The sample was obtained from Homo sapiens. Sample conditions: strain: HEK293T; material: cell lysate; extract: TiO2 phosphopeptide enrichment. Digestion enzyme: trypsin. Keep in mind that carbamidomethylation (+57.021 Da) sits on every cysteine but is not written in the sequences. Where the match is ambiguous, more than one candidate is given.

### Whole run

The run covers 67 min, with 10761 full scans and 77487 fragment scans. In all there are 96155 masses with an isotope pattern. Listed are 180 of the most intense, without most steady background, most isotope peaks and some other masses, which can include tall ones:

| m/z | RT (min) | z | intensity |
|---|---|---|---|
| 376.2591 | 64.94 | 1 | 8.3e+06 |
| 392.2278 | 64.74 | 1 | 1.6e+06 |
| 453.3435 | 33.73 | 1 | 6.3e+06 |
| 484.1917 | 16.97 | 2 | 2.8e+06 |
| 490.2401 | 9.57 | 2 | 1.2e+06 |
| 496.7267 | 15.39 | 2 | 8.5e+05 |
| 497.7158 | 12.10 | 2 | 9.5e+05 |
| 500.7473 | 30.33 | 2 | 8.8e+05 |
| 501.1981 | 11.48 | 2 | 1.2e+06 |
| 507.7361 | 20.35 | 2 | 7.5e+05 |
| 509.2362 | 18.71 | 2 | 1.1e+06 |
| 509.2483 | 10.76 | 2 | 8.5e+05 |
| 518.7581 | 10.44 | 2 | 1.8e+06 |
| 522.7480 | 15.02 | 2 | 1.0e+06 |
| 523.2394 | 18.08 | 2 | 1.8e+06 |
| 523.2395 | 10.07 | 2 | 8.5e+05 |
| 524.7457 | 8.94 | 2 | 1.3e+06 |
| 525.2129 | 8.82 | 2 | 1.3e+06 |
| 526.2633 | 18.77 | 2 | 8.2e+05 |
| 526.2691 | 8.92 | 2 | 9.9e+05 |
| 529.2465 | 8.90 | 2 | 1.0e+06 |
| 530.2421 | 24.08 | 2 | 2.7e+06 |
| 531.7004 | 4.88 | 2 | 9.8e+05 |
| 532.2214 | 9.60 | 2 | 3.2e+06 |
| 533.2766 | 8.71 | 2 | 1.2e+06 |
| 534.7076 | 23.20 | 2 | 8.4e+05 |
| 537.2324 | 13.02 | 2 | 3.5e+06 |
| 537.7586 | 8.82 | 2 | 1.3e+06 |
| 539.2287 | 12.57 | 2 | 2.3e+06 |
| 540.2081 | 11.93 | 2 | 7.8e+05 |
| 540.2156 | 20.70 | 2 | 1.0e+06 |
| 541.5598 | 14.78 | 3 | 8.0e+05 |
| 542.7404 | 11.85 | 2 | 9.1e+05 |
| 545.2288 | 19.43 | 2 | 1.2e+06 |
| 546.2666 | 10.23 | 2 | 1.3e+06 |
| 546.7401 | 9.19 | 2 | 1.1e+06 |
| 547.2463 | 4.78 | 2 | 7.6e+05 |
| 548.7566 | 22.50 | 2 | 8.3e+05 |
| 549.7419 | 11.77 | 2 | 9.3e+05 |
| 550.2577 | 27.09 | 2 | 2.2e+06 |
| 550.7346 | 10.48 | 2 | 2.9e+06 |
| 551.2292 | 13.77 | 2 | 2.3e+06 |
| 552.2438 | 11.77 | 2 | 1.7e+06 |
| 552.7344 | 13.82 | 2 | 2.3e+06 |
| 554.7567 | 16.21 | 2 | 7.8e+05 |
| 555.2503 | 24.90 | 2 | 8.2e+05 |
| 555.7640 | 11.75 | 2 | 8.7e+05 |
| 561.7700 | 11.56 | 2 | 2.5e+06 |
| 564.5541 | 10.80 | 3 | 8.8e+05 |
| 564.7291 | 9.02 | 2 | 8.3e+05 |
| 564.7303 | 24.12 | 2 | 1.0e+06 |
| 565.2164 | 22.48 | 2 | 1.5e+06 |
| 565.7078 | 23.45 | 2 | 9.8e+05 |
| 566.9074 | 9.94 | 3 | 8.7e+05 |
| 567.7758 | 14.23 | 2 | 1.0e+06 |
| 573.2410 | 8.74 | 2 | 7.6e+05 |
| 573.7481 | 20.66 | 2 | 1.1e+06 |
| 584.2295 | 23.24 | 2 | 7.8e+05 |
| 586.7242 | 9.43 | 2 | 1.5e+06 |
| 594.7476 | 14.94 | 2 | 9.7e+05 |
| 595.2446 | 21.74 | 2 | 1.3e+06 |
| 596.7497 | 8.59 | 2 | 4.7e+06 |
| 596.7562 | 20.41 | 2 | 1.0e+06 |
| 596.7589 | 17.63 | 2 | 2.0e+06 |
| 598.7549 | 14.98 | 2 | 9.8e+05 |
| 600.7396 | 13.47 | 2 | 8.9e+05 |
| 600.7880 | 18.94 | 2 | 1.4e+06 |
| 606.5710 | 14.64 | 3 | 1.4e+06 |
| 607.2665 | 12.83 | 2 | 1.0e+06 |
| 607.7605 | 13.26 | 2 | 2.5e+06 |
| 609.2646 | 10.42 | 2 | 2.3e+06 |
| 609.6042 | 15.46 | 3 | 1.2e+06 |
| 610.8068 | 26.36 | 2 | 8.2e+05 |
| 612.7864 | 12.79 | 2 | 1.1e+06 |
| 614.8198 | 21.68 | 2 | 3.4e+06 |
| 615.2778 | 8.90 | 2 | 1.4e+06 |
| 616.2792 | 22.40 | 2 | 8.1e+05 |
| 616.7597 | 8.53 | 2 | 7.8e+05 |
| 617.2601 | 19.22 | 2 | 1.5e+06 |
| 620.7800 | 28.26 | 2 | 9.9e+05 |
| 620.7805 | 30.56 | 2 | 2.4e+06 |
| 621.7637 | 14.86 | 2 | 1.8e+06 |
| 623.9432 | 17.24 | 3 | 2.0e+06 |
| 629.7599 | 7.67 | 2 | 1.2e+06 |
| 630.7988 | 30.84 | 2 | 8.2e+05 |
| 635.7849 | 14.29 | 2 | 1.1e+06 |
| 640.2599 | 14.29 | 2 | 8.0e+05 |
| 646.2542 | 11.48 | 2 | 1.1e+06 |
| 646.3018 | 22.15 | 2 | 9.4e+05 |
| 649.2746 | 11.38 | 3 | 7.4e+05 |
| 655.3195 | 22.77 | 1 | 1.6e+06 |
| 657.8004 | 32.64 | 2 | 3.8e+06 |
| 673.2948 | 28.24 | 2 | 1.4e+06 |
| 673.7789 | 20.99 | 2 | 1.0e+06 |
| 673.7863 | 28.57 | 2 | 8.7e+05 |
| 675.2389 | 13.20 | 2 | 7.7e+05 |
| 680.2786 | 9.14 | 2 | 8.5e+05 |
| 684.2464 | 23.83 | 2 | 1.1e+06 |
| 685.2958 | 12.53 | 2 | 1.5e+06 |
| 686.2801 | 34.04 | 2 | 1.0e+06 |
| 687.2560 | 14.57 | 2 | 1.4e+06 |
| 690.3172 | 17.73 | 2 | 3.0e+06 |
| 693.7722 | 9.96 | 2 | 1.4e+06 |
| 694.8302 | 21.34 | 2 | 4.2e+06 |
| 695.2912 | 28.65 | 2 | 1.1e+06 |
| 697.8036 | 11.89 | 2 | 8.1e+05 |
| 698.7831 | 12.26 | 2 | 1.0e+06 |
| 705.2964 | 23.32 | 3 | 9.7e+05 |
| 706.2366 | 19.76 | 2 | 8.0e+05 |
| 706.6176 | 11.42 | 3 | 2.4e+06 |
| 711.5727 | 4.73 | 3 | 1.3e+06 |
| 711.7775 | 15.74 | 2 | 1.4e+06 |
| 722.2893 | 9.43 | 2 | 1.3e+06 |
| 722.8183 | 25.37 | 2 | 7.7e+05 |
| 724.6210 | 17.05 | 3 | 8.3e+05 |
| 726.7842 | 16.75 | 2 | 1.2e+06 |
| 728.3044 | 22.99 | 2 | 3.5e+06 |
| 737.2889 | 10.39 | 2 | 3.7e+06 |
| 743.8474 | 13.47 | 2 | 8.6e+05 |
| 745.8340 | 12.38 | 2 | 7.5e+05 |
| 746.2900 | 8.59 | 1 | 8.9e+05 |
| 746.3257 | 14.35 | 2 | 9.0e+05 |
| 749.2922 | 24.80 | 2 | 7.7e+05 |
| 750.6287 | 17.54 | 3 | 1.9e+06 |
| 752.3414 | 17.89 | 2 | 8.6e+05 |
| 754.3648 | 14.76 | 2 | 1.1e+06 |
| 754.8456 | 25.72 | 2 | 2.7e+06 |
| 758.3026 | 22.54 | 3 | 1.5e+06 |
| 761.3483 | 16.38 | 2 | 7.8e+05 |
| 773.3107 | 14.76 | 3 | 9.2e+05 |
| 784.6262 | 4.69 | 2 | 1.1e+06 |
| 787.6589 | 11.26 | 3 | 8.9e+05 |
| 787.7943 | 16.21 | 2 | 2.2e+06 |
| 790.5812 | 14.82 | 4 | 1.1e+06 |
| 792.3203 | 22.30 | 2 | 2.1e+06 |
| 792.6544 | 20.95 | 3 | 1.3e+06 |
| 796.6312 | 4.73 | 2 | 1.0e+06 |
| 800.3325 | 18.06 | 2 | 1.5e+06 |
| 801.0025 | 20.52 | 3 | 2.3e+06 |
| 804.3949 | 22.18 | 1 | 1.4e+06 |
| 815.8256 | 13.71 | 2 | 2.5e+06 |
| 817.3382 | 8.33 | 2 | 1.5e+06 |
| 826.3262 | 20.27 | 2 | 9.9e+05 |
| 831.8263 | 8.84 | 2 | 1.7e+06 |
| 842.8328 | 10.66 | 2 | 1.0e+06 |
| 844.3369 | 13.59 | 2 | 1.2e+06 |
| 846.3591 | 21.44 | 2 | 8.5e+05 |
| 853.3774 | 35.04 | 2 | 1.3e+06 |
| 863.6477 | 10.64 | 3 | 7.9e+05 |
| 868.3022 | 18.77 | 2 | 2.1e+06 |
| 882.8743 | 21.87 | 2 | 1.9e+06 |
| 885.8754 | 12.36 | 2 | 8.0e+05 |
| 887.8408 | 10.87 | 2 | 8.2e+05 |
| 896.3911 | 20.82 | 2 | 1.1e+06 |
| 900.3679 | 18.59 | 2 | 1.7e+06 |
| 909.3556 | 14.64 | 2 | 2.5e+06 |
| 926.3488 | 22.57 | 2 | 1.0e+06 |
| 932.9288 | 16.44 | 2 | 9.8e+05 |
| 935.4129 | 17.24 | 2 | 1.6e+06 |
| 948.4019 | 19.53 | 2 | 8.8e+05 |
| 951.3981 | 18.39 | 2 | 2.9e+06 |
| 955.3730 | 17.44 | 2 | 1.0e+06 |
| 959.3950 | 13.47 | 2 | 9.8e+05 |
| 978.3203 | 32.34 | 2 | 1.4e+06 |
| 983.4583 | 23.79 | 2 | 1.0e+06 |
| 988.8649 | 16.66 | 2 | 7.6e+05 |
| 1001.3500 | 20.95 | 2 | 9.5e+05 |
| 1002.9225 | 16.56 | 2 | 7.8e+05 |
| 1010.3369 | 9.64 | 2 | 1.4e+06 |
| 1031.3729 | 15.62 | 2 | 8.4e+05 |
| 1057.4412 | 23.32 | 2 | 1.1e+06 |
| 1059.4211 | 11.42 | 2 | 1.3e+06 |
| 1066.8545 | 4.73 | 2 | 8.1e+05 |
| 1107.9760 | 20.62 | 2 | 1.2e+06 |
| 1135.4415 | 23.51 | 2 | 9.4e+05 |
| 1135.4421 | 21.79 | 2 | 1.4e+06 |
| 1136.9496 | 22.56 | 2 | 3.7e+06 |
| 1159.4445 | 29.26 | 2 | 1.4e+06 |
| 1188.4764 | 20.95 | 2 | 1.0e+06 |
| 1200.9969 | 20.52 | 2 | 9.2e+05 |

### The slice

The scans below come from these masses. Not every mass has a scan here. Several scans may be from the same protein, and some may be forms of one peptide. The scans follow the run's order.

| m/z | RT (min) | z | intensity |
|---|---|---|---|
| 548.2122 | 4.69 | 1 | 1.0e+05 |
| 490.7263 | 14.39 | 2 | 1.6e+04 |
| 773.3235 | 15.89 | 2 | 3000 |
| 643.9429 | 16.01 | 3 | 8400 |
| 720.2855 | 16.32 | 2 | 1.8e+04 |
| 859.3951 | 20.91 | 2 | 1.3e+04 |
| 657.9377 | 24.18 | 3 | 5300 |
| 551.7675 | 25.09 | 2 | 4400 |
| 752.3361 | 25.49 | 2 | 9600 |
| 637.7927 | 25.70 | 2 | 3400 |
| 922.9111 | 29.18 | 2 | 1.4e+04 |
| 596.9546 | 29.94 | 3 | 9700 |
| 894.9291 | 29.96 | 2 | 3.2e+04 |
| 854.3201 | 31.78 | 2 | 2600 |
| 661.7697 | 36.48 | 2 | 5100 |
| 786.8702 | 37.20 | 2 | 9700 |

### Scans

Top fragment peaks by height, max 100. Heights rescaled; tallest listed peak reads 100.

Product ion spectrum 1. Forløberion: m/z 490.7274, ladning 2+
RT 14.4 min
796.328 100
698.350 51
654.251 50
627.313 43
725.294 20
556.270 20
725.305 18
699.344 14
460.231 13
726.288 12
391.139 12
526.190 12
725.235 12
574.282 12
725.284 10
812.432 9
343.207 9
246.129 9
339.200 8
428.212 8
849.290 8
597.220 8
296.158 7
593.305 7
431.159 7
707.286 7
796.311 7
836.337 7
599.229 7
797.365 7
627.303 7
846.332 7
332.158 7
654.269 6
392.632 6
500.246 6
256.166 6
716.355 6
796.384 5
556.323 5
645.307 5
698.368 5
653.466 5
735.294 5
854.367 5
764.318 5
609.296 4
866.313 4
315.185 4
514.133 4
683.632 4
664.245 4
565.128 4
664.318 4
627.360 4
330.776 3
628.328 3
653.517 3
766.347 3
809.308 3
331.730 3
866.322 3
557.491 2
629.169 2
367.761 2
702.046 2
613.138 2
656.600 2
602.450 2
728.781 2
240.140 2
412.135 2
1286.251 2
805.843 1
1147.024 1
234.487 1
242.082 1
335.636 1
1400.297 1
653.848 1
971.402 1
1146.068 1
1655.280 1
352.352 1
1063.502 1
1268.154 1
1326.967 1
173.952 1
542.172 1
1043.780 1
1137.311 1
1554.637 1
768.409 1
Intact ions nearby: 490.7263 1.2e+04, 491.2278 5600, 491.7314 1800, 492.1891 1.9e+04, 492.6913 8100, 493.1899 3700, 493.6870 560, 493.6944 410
Best match: ALAAGADS(ph)PK
Match confidence: high, 99%
Protein: TBC1 domain family member 10B (TBC1D10B, Q4KMP7)
Explained peaks: 526.19 is y4 | 597.22 is y5 | 654.25 is y6 | 725.28 is y7 | 796.33 is y8 | 256.17 is b3 | 428.21 is y4-H3PO4 | 556.27 is y6-H3PO4 | 627.31 is y7-H3PO4 | 707.29 is y7-H2O | 698.35 is y8-H3PO4

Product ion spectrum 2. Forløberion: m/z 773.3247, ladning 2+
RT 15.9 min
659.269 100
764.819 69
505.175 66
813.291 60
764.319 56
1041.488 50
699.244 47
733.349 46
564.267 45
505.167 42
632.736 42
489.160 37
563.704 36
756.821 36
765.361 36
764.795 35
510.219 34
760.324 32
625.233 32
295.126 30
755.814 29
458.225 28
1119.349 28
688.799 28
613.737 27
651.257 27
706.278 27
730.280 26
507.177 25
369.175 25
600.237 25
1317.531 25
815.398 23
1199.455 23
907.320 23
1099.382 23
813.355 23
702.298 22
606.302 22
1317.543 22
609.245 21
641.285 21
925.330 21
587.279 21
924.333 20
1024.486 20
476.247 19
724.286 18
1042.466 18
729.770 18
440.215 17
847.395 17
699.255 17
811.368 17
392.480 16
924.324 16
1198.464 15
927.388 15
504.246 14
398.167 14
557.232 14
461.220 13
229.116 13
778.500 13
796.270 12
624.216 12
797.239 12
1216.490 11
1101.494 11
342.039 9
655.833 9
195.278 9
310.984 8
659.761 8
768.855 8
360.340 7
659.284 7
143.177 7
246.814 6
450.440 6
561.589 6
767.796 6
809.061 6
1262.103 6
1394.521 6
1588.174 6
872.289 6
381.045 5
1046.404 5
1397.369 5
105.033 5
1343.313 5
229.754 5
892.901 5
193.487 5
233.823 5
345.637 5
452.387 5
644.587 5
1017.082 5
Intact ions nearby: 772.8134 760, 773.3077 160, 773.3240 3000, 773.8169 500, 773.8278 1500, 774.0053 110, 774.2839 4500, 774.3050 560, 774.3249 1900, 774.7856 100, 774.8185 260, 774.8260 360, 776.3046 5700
Best match: VETQFQNGHY(ph)DK
Match confidence: high, 99%
Protein: Acetyl-CoA carboxylase 1 (ACACA, Q13085)
Explained peaks: 505.17 is y3 | 699.26 is y5 | 813.29 is y6 | 1216.49 is y9 | 1317.53 is y10 | 659.27 is y10^2 | 229.12 is b2 | 458.23 is b4 | 733.35 is b6 | 847.40 is b7 | 1041.49 is b9 | 624.22 is y4-H2O | 796.27 is y6-NH3 | 924.32 is y7-NH3 | 1198.46 is y9-H2O | 1199.46 is y9-NH3 | 600.24 is y9-NH3^2 | 440.22 is b4-H2O | 587.28 is b5-H2O | 764.32 is precursor-H2O^2 | 764.82 is precursor-NH3^2

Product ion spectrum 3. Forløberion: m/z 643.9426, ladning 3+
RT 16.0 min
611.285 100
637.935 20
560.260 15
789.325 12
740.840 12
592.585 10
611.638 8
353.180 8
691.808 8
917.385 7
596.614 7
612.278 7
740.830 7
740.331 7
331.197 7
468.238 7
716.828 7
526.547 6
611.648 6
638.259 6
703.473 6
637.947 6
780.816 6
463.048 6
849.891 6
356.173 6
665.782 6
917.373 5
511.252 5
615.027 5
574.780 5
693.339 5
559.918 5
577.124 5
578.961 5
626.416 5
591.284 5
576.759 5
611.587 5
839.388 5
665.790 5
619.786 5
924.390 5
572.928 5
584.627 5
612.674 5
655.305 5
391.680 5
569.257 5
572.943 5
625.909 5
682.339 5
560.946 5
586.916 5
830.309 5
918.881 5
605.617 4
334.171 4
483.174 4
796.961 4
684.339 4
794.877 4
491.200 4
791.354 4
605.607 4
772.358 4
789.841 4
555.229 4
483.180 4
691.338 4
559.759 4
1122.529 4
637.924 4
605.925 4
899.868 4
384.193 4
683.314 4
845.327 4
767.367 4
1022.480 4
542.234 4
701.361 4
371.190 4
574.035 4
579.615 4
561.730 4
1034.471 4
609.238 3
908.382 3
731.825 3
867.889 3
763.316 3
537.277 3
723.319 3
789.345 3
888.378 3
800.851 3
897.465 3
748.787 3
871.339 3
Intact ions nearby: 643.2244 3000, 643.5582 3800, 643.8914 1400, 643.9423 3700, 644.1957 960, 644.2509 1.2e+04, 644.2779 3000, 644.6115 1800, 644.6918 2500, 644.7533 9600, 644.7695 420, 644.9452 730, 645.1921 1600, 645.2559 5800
Best match: PGPTPSGTNVGS(ph)SGRS(ph)PSK
Match confidence: low, 40%
Close rivals: PGPTPSGTNVGSS(ph)GRS(ph)PSK (very low, 30%); PGPTPSGTNVGSSGRS(ph)PS(ph)K (very low, 15%); PGPTPSGTNVGS(ph)S(ph)GRSPSK (very low, 5%)
Protein: Protein transport protein Sec61 subunit beta (SEC61B, P60468)
Explained peaks (top candidate): 331.20 is y3 | 483.18 is y8^2 | 789.33 is y15^2 | 888.38 is y17^2 | 592.59 is y17^3 | 353.18 is b4 | 537.28 is b6 | 716.83 is b15^2 | 924.39 is y9-H3PO4 | 569.26 is y11-H3PO4^2 | 609.24 is y11-H2O^2 | 619.79 is y12-H3PO4^2 | 691.81 is y14-H3PO4^2 | 740.33 is y15-H3PO4^2 | 780.82 is y15-NH3^2 | 839.39 is y17-H3PO4^2 | 867.89 is y18-H3PO4^2 | 908.38 is y18-NH3^2 | 791.35 is b9-H2O | 1034.47 is b12-H3PO4 | 611.29 is precursor-H3PO4^3 | 637.94 is precursor-H2O^3 | 638.26 is precursor-NH3^3 | 740.83 is y15-H3PO4^2 M+1

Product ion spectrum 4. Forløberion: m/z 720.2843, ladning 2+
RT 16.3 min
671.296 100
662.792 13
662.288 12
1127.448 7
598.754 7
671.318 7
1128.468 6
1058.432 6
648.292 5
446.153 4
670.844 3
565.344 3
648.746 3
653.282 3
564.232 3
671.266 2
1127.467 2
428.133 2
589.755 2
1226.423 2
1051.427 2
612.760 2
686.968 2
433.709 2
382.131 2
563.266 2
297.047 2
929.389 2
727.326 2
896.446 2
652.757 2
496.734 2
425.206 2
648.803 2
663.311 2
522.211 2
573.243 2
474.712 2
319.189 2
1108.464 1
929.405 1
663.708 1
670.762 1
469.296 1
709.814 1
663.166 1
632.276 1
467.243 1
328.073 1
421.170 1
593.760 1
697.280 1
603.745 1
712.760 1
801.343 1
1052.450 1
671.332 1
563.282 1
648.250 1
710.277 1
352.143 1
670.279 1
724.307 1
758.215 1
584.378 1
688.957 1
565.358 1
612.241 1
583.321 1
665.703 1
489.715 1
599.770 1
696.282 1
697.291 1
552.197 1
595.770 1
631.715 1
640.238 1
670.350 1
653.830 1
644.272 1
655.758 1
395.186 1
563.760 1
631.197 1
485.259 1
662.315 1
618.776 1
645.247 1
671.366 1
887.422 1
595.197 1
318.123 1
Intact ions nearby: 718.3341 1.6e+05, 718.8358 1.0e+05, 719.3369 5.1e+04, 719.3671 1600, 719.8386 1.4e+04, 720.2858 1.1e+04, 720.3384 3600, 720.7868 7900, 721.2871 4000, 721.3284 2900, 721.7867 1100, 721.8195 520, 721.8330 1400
Best match: DTDGGPKEEES(ph)PV
Match confidence: high, 99%
Protein: Monocarboxylate transporter 1 (SLC16A1, P53985)
Explained peaks: 382.13 is y3 | 1051.43 is y9 | 1108.46 is y10 | 612.24 is y11^2 | 446.15 is b5 | 671.30 is b7 | 929.39 is b9 | 1058.43 is b10 | 896.45 is y8-H3PO4 | 563.27 is y11-H3PO4^2 | 428.13 is b5-H2O | 653.28 is b7-H2O | 1127.45 is b11-H3PO4 | 564.23 is b11-H3PO4^2 | 612.76 is b12-H3PO4^2 | 297.05 is int(ES(ph))

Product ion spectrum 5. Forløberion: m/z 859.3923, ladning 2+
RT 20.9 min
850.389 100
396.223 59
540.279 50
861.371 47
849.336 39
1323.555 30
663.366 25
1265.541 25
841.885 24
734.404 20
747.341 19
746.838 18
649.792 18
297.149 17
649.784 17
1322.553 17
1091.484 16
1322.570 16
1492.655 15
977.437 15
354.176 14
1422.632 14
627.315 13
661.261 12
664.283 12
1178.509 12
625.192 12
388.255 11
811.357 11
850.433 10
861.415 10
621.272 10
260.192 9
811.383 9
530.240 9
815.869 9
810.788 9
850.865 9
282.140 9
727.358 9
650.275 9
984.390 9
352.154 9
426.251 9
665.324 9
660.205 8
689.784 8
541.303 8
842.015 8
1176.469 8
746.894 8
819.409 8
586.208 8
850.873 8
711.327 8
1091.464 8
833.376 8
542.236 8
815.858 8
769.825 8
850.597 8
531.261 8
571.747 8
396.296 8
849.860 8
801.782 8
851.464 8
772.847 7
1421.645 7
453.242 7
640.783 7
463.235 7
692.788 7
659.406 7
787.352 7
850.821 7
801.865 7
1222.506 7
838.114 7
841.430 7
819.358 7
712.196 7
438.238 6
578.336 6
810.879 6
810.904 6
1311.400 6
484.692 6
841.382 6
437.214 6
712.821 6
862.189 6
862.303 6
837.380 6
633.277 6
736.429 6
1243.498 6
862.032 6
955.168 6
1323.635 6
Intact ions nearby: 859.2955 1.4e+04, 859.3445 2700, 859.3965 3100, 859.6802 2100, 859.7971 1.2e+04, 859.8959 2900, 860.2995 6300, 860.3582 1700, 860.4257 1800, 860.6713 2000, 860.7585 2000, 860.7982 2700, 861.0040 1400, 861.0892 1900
Best match: PQAVGSSNY(ph)ASTSAGLK
Match confidence: high, 99%
Protein: BRISC complex subunit Abraxas 2 (ABRAXAS2, Q15018)
Explained peaks: 260.19 is y2 | 388.26 is y4 | 663.37 is y7 | 734.40 is y8 | 977.44 is y9 | 1091.48 is y10 | 1178.51 is y11 | 1265.54 is y12 | 633.28 is y12^2 | 1322.57 is y13 | 1421.65 is y14 | 711.33 is y14^2 | 1492.66 is y15 | 746.84 is y15^2 | 810.88 is y16^2 | 396.22 is b4 | 453.24 is b5 | 540.28 is b6 | 627.32 is b7 | 984.39 is b9 | 1243.50 is b12 | 801.87 is y16-H2O^2 | 850.39 is precursor-H2O^2 | 850.87 is precursor-NH3^2 | 747.34 is y15^2 M+1 | 811.38 is y16^2 M+1

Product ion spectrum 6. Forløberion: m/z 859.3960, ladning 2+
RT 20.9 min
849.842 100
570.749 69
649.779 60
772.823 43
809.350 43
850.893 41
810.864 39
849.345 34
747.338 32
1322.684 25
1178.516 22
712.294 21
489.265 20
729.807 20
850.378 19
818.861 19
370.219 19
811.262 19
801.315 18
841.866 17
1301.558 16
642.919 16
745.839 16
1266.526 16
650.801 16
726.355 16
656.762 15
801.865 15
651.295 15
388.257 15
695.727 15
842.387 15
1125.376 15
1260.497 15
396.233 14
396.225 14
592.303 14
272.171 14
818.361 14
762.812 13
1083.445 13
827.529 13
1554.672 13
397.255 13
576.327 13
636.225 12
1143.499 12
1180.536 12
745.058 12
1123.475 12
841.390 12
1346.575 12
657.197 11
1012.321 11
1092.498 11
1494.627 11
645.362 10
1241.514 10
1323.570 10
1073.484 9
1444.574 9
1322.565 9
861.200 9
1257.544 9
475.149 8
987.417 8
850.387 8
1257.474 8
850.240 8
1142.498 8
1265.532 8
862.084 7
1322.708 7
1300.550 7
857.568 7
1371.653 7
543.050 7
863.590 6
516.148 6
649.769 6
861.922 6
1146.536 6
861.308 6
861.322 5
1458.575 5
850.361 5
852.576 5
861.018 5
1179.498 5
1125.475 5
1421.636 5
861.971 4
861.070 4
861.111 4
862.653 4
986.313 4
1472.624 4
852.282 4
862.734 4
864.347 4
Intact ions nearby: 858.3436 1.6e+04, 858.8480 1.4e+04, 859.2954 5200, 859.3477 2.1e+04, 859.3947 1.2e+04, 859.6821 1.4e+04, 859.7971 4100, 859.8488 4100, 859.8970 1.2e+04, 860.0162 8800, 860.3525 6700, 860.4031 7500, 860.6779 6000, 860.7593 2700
Best match: PQAVGSSNY(ph)ASTSAGLK
Match confidence: low, 50%
Close rivals: PQAVGSSNYAS(ph)TSAGLK (very low, 10%)
Protein: BRISC complex subunit Abraxas 2 (ABRAXAS2, Q15018), if the peptide is right
Explained peaks (top candidate): 388.26 is y4 | 576.33 is y6 | 1178.52 is y11 | 1265.53 is y12 | 1322.57 is y13 | 1421.64 is y14 | 810.86 is y16^2 | 396.23 is b4 | 1458.58 is b15 | 645.36 is y7-H2O | 1073.48 is y10-H2O | 801.87 is y16-H2O^2 | 1554.67 is b16-NH3 | 850.39 is precursor-H2O^2 | 850.89 is precursor-NH3^2 | 1323.57 is y13 M+1

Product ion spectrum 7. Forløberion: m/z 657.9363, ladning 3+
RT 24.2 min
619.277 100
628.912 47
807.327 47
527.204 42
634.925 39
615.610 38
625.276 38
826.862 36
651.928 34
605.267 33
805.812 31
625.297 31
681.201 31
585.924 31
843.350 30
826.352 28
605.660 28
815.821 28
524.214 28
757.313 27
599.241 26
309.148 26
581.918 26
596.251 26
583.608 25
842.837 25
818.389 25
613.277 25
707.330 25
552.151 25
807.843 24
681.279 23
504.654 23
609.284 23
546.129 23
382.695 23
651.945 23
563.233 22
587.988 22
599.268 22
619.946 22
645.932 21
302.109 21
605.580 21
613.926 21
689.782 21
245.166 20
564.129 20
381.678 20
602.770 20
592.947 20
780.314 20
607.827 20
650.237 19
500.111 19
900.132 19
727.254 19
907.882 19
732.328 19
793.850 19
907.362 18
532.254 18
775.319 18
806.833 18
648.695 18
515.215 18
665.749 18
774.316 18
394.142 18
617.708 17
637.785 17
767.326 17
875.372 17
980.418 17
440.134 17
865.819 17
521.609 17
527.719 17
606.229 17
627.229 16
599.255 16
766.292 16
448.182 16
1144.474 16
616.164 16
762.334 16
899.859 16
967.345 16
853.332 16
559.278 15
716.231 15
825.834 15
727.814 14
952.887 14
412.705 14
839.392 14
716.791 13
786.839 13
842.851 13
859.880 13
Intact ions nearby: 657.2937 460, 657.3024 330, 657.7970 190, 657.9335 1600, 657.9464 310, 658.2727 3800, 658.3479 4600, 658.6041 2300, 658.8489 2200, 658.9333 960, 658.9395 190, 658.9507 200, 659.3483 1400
Best match: ASENGHY(ph)ELEHLST(ph)PK
Match confidence: medium, 65%
Close rivals: ASENGHY(ph)ELEHLS(ph)TPK (very low, 25%)
Protein: Snurportin-1 (SNUPN, O95149)
Explained peaks (top candidate): 625.30 is y5 | 381.68 is y6^2 | 757.31 is y11^2 | 842.84 is y13^2 | 907.36 is y14^2 | 596.25 is b6 | 774.32 is b13^2 | 793.85 is y13-H3PO4^2 | 665.75 is b11-NH3^2 | 815.82 is b14-H3PO4^2 | 625.28 is precursor-H3PO4^3 | 651.93 is precursor-H2O^3

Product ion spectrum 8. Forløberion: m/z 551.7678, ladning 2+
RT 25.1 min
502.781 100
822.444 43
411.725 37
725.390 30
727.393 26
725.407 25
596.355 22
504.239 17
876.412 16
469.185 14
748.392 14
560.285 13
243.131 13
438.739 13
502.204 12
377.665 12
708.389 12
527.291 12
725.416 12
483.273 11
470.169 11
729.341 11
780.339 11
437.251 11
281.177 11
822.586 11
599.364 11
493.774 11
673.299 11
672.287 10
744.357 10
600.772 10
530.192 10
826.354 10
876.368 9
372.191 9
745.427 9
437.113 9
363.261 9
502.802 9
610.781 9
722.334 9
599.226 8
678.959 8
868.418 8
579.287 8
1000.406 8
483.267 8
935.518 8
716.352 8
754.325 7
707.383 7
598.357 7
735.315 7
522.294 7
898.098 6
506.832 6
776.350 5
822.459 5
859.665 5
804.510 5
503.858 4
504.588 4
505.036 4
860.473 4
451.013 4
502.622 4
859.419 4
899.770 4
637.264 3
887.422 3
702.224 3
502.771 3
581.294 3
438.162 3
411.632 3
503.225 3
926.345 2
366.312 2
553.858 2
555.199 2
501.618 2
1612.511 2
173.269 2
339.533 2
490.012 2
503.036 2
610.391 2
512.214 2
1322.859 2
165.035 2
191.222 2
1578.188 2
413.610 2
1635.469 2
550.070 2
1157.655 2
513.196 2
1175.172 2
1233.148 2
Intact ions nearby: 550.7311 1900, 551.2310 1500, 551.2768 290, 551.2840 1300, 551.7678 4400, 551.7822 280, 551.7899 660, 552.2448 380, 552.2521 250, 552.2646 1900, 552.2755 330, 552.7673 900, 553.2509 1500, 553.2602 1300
Best match: S(ph)LPELAQHK
Match confidence: high, 99%
Protein: BLOC-1-related complex subunit 8 (BORCS8, Q96FH0)
Explained peaks: 483.27 is y4 | 596.36 is y5 | 725.39 is y6 | 822.44 is y7 | 411.73 is y7^2 | 935.52 is y8 | 707.38 is y6-H2O | 522.29 is b5-H3PO4 | 673.30 is b6-H2O | 502.78 is precursor-H3PO4^2

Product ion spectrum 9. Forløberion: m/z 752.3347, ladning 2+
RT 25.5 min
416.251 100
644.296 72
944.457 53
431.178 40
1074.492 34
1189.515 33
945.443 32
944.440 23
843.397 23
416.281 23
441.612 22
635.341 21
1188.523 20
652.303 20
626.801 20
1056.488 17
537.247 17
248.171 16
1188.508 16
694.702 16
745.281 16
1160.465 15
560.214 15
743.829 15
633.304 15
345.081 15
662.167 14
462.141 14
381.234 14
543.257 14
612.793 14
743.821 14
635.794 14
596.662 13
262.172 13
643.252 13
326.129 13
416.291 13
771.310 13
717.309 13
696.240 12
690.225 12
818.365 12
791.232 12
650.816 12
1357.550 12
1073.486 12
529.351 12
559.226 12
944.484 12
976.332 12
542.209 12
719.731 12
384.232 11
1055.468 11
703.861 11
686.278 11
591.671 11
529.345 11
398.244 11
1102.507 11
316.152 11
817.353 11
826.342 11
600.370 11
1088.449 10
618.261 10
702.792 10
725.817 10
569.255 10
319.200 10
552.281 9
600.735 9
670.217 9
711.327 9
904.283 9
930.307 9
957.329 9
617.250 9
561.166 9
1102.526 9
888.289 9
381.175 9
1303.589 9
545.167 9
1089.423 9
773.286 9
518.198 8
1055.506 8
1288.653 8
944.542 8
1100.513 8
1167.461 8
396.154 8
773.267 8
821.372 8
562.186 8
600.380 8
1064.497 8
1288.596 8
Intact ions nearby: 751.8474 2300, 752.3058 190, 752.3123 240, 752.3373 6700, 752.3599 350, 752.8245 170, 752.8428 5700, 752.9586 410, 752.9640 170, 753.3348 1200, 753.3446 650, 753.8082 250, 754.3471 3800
Best match: SEVDETY(ph)ALPATK
Match confidence: high, 99%
Protein: Host cell factor 2 (HCFC2, Q9Y5Z7)
Explained peaks: 319.20 is y3 | 416.25 is y4 | 529.35 is y5 | 600.37 is y6 | 843.40 is y7 | 944.46 is y8 | 1073.49 is y9 | 537.25 is y9^2 | 1188.52 is y10 | 644.30 is y11^2 | 316.15 is b3 | 431.18 is b4 | 560.21 is b5 | 904.28 is b7 | 1357.55 is b12 | 398.24 is y4-H2O | 1055.47 is y9-H2O | 635.79 is y11-NH3^2 | 542.21 is b5-H2O | 643.25 is b6-H2O | 957.33 is b8-H2O | 1167.46 is b10-H2O | 743.82 is precursor-NH3^2 | 545.17 is int(ETY(ph)A)

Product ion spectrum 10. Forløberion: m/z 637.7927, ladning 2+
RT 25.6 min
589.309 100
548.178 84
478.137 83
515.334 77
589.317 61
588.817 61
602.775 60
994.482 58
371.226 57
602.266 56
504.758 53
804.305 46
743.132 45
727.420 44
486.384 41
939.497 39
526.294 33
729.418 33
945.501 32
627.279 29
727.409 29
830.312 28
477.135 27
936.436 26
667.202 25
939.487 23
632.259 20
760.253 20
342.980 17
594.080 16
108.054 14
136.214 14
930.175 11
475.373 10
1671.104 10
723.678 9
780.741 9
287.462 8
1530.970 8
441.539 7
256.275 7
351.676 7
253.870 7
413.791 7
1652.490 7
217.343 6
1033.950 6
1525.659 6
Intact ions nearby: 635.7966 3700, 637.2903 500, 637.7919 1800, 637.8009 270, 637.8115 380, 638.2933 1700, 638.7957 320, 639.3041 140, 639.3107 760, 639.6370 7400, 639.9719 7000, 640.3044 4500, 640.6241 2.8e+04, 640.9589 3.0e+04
Best match: APS(ph)PDPDLVQR
Match confidence: high, 99%
Protein: Autism susceptibility gene 2 protein (AUTS2, Q8WXX7)
Explained peaks: 515.33 is y4 | 727.41 is y6 | 939.49 is y8 | 602.27 is y10^2 | 548.18 is b5 | 760.25 is b7 | 504.76 is y9-H3PO4^2 | 477.14 is int(PS(ph)PD)

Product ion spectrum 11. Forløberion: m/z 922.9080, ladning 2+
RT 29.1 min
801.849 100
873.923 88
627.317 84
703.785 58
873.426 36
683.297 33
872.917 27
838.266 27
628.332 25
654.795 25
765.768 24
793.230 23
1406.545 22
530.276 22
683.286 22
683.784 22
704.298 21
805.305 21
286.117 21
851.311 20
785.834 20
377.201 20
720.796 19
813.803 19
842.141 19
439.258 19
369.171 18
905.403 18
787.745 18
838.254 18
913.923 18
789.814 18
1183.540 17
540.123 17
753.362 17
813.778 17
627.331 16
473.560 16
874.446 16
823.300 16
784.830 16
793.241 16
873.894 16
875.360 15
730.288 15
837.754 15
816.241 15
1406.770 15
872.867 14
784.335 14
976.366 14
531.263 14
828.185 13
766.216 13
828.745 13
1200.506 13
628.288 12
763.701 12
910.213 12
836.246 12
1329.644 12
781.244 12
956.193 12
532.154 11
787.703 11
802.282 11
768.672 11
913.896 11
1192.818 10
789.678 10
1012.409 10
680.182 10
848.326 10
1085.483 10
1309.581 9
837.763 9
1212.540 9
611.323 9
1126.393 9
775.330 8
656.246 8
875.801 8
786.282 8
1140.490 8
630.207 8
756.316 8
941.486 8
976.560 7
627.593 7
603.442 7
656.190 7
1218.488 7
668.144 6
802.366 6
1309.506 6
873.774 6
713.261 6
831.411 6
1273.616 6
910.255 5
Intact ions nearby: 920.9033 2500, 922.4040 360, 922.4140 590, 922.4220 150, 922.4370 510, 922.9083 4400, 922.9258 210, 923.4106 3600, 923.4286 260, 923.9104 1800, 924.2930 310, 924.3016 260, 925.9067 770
Best match: ELPVPGS(ph)AEEEPPSGGGR
Match confidence: fairly high, 90%
Protein: Intron Large complex component GCFC2 (GCFC2, P16383)
Explained peaks: 530.28 is y6 | 627.32 is y7 | 1085.48 is y11 | 1309.51 is y13 | 1406.55 is y14 | 703.79 is y14^2 | 801.85 is y16^2 | 439.26 is b4 | 1218.49 is b11 | 654.80 is y14-H3PO4^2 | 1200.51 is b11-H2O | 873.92 is precursor-H3PO4^2 | 913.90 is precursor-H2O^2

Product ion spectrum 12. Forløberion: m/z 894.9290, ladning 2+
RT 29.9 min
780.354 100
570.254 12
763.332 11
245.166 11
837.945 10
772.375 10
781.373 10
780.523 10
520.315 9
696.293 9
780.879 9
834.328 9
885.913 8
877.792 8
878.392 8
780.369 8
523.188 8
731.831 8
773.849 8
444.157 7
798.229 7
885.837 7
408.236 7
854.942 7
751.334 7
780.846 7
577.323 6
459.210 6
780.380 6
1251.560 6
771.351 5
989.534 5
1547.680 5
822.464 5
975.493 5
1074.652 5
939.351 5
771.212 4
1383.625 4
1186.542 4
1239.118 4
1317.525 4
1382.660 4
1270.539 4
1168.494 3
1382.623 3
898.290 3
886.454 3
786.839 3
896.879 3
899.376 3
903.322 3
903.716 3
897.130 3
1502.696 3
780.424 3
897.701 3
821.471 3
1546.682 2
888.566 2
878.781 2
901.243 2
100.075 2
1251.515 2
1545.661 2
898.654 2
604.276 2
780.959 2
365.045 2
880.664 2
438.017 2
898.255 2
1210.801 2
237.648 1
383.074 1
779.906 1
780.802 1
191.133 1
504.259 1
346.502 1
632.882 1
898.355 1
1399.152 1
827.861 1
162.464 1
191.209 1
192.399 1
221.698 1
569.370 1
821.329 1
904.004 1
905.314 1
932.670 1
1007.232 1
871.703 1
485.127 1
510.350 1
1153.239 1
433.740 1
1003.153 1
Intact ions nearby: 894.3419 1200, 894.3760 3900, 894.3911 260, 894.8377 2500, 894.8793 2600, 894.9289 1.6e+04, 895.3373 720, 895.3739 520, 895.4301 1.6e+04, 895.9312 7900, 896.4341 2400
Best match: TKPPEGY(ph)DTVTLYPK
Match confidence: high, 99%
Protein: PDZ and LIM domain protein 3 (PDLIM3, Q53GG5)
Explained peaks: 520.32 is y4 | 821.47 is y7 | 731.83 is y12^2 | 780.35 is y13^2 | 1168.49 is b10 | 1382.62 is b12 | 1545.66 is b13 | 771.35 is y13-H2O^2 | 1251.52 is b11-H2O | 885.91 is precursor-H2O^2 | 1383.63 is b12 M+1

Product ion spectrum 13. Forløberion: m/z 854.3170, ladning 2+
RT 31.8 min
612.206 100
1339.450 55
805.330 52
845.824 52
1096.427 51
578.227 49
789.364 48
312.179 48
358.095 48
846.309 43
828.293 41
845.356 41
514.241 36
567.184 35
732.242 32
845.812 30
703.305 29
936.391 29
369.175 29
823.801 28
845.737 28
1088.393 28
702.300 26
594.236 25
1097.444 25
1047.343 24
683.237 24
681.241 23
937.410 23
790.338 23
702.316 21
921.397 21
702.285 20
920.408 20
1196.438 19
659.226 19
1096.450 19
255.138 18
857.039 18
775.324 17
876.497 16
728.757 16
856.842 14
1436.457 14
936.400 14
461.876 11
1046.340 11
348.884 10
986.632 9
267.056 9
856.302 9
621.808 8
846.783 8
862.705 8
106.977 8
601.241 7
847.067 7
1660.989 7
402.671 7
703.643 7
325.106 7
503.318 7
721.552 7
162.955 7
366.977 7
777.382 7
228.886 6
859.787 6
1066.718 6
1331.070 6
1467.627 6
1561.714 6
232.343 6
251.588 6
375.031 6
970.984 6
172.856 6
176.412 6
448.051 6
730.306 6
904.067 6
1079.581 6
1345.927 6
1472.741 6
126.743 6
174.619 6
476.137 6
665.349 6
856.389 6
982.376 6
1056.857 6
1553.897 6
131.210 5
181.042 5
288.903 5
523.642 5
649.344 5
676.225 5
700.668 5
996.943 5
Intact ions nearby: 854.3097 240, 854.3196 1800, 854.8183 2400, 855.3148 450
Best match: none found

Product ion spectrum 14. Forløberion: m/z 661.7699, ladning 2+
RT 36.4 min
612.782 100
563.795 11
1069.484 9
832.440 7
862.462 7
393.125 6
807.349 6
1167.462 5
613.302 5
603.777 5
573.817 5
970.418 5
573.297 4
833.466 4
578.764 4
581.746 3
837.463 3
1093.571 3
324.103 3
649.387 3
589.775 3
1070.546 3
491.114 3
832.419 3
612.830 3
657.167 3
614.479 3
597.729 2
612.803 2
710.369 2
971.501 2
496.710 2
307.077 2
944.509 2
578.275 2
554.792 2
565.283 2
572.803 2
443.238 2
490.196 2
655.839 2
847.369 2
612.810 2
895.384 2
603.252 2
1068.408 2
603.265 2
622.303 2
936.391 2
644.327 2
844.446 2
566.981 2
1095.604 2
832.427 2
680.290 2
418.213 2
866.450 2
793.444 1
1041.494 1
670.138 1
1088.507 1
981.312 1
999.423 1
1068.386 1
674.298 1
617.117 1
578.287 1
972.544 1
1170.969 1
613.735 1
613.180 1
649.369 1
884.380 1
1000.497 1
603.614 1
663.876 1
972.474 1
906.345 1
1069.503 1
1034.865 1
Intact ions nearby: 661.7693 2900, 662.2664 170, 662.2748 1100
Best match: RS(ph)S(ph)SRSTEPR
Match confidence: low, 45%
Protein: Voltage-dependent calcium channel gamma-3 subunit (CACNG3, O60359), if the peptide is right
Explained peaks: 832.43 is y7 | 999.42 is y8 | 324.10 is b2 | 491.11 is b3 | 307.08 is b2-NH3 | 393.13 is b3-H3PO4 | 612.78 is precursor-H3PO4^2

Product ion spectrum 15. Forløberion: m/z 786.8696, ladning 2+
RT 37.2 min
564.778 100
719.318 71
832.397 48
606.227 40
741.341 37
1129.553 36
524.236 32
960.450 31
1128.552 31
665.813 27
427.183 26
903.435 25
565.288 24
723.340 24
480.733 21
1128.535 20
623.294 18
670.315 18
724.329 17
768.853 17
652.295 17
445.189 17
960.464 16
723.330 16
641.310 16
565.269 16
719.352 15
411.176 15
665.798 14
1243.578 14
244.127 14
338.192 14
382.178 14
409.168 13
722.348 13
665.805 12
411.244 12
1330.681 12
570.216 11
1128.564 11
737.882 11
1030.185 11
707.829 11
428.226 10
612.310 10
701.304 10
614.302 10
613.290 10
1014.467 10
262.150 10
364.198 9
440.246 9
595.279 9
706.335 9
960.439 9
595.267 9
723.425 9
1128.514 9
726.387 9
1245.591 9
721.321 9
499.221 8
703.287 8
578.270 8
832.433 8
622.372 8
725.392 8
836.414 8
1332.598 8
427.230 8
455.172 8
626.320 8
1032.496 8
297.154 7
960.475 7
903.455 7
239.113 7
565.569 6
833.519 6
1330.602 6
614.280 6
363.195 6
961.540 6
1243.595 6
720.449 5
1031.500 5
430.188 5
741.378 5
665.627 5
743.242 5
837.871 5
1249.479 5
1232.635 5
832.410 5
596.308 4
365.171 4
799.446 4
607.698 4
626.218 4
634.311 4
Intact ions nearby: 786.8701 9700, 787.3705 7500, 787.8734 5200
Best match: ELSDPAGAIIY(ph)TSR
Match confidence: high, 99%
Protein: Phosphoribosylformylglycinamidine synthase (PFAS, O15067)
Explained peaks: 262.15 is y2 | 363.20 is y3 | 606.23 is y4 | 719.32 is y5 | 832.40 is y6 | 903.44 is y7 | 960.45 is y8 | 480.73 is y8^2 | 1031.50 is y9 | 1128.55 is y10 | 564.78 is y10^2 | 1243.58 is y11 | 1330.60 is y12 | 665.81 is y12^2 | 722.35 is y13^2 | 445.19 is b4 | 613.29 is b6 | 670.32 is b7 | 741.34 is b8 | 701.30 is y5-H2O | 1014.47 is y9-NH3 | 427.18 is b4-H2O | 524.24 is b5-H2O | 595.27 is b6-H2O | 652.30 is b7-H2O | 723.33 is b8-H2O | 836.41 is b9-H2O | 737.88 is precursor-H3PO4^2 | 297.15 is int(PAGA) | 1129.55 is y10 M+1

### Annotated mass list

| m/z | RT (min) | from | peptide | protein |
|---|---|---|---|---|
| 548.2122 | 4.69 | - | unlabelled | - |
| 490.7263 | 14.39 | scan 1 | ALAAGADS(ph)PK | TBC1D10B |
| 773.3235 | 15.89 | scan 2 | VETQFQNGHY(ph)DK | ACACA |
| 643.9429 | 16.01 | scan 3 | PGPTPSGTNVGS(ph)SGRS(ph)PSK (site uncertain) | SEC61B |
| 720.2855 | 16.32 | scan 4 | DTDGGPKEEES(ph)PV | SLC16A1 |
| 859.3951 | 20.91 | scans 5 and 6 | PQAVGSSNY(ph)ASTSAGLK | ABRAXAS2 |
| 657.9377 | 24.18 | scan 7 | ASENGHY(ph)ELEHLST(ph)PK (site uncertain) | SNUPN |
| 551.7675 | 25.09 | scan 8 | S(ph)LPELAQHK | BORCS8 |
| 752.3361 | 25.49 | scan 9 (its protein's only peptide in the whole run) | SEVDETY(ph)ALPATK | HCFC2 (rests on one peptide) |
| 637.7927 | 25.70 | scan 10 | APS(ph)PDPDLVQR | AUTS2 |
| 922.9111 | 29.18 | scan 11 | ELPVPGS(ph)AEEEPPSGGGR | GCFC2 |
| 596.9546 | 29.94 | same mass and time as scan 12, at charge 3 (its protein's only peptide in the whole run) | TKPPEGY(ph)DTVTLYPK | PDLIM3 (rests on one peptide) |
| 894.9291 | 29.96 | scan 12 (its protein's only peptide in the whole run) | TKPPEGY(ph)DTVTLYPK | PDLIM3 (rests on one peptide) |
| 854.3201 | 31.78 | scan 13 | unlabelled | - |
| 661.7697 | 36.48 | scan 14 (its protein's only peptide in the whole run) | RS(ph)S(ph)SRSTEPR (only a guess) | CACNG3, if the peptide is right (rests on one peptide) |
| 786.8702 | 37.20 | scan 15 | ELSDPAGAIIY(ph)TSR | PFAS |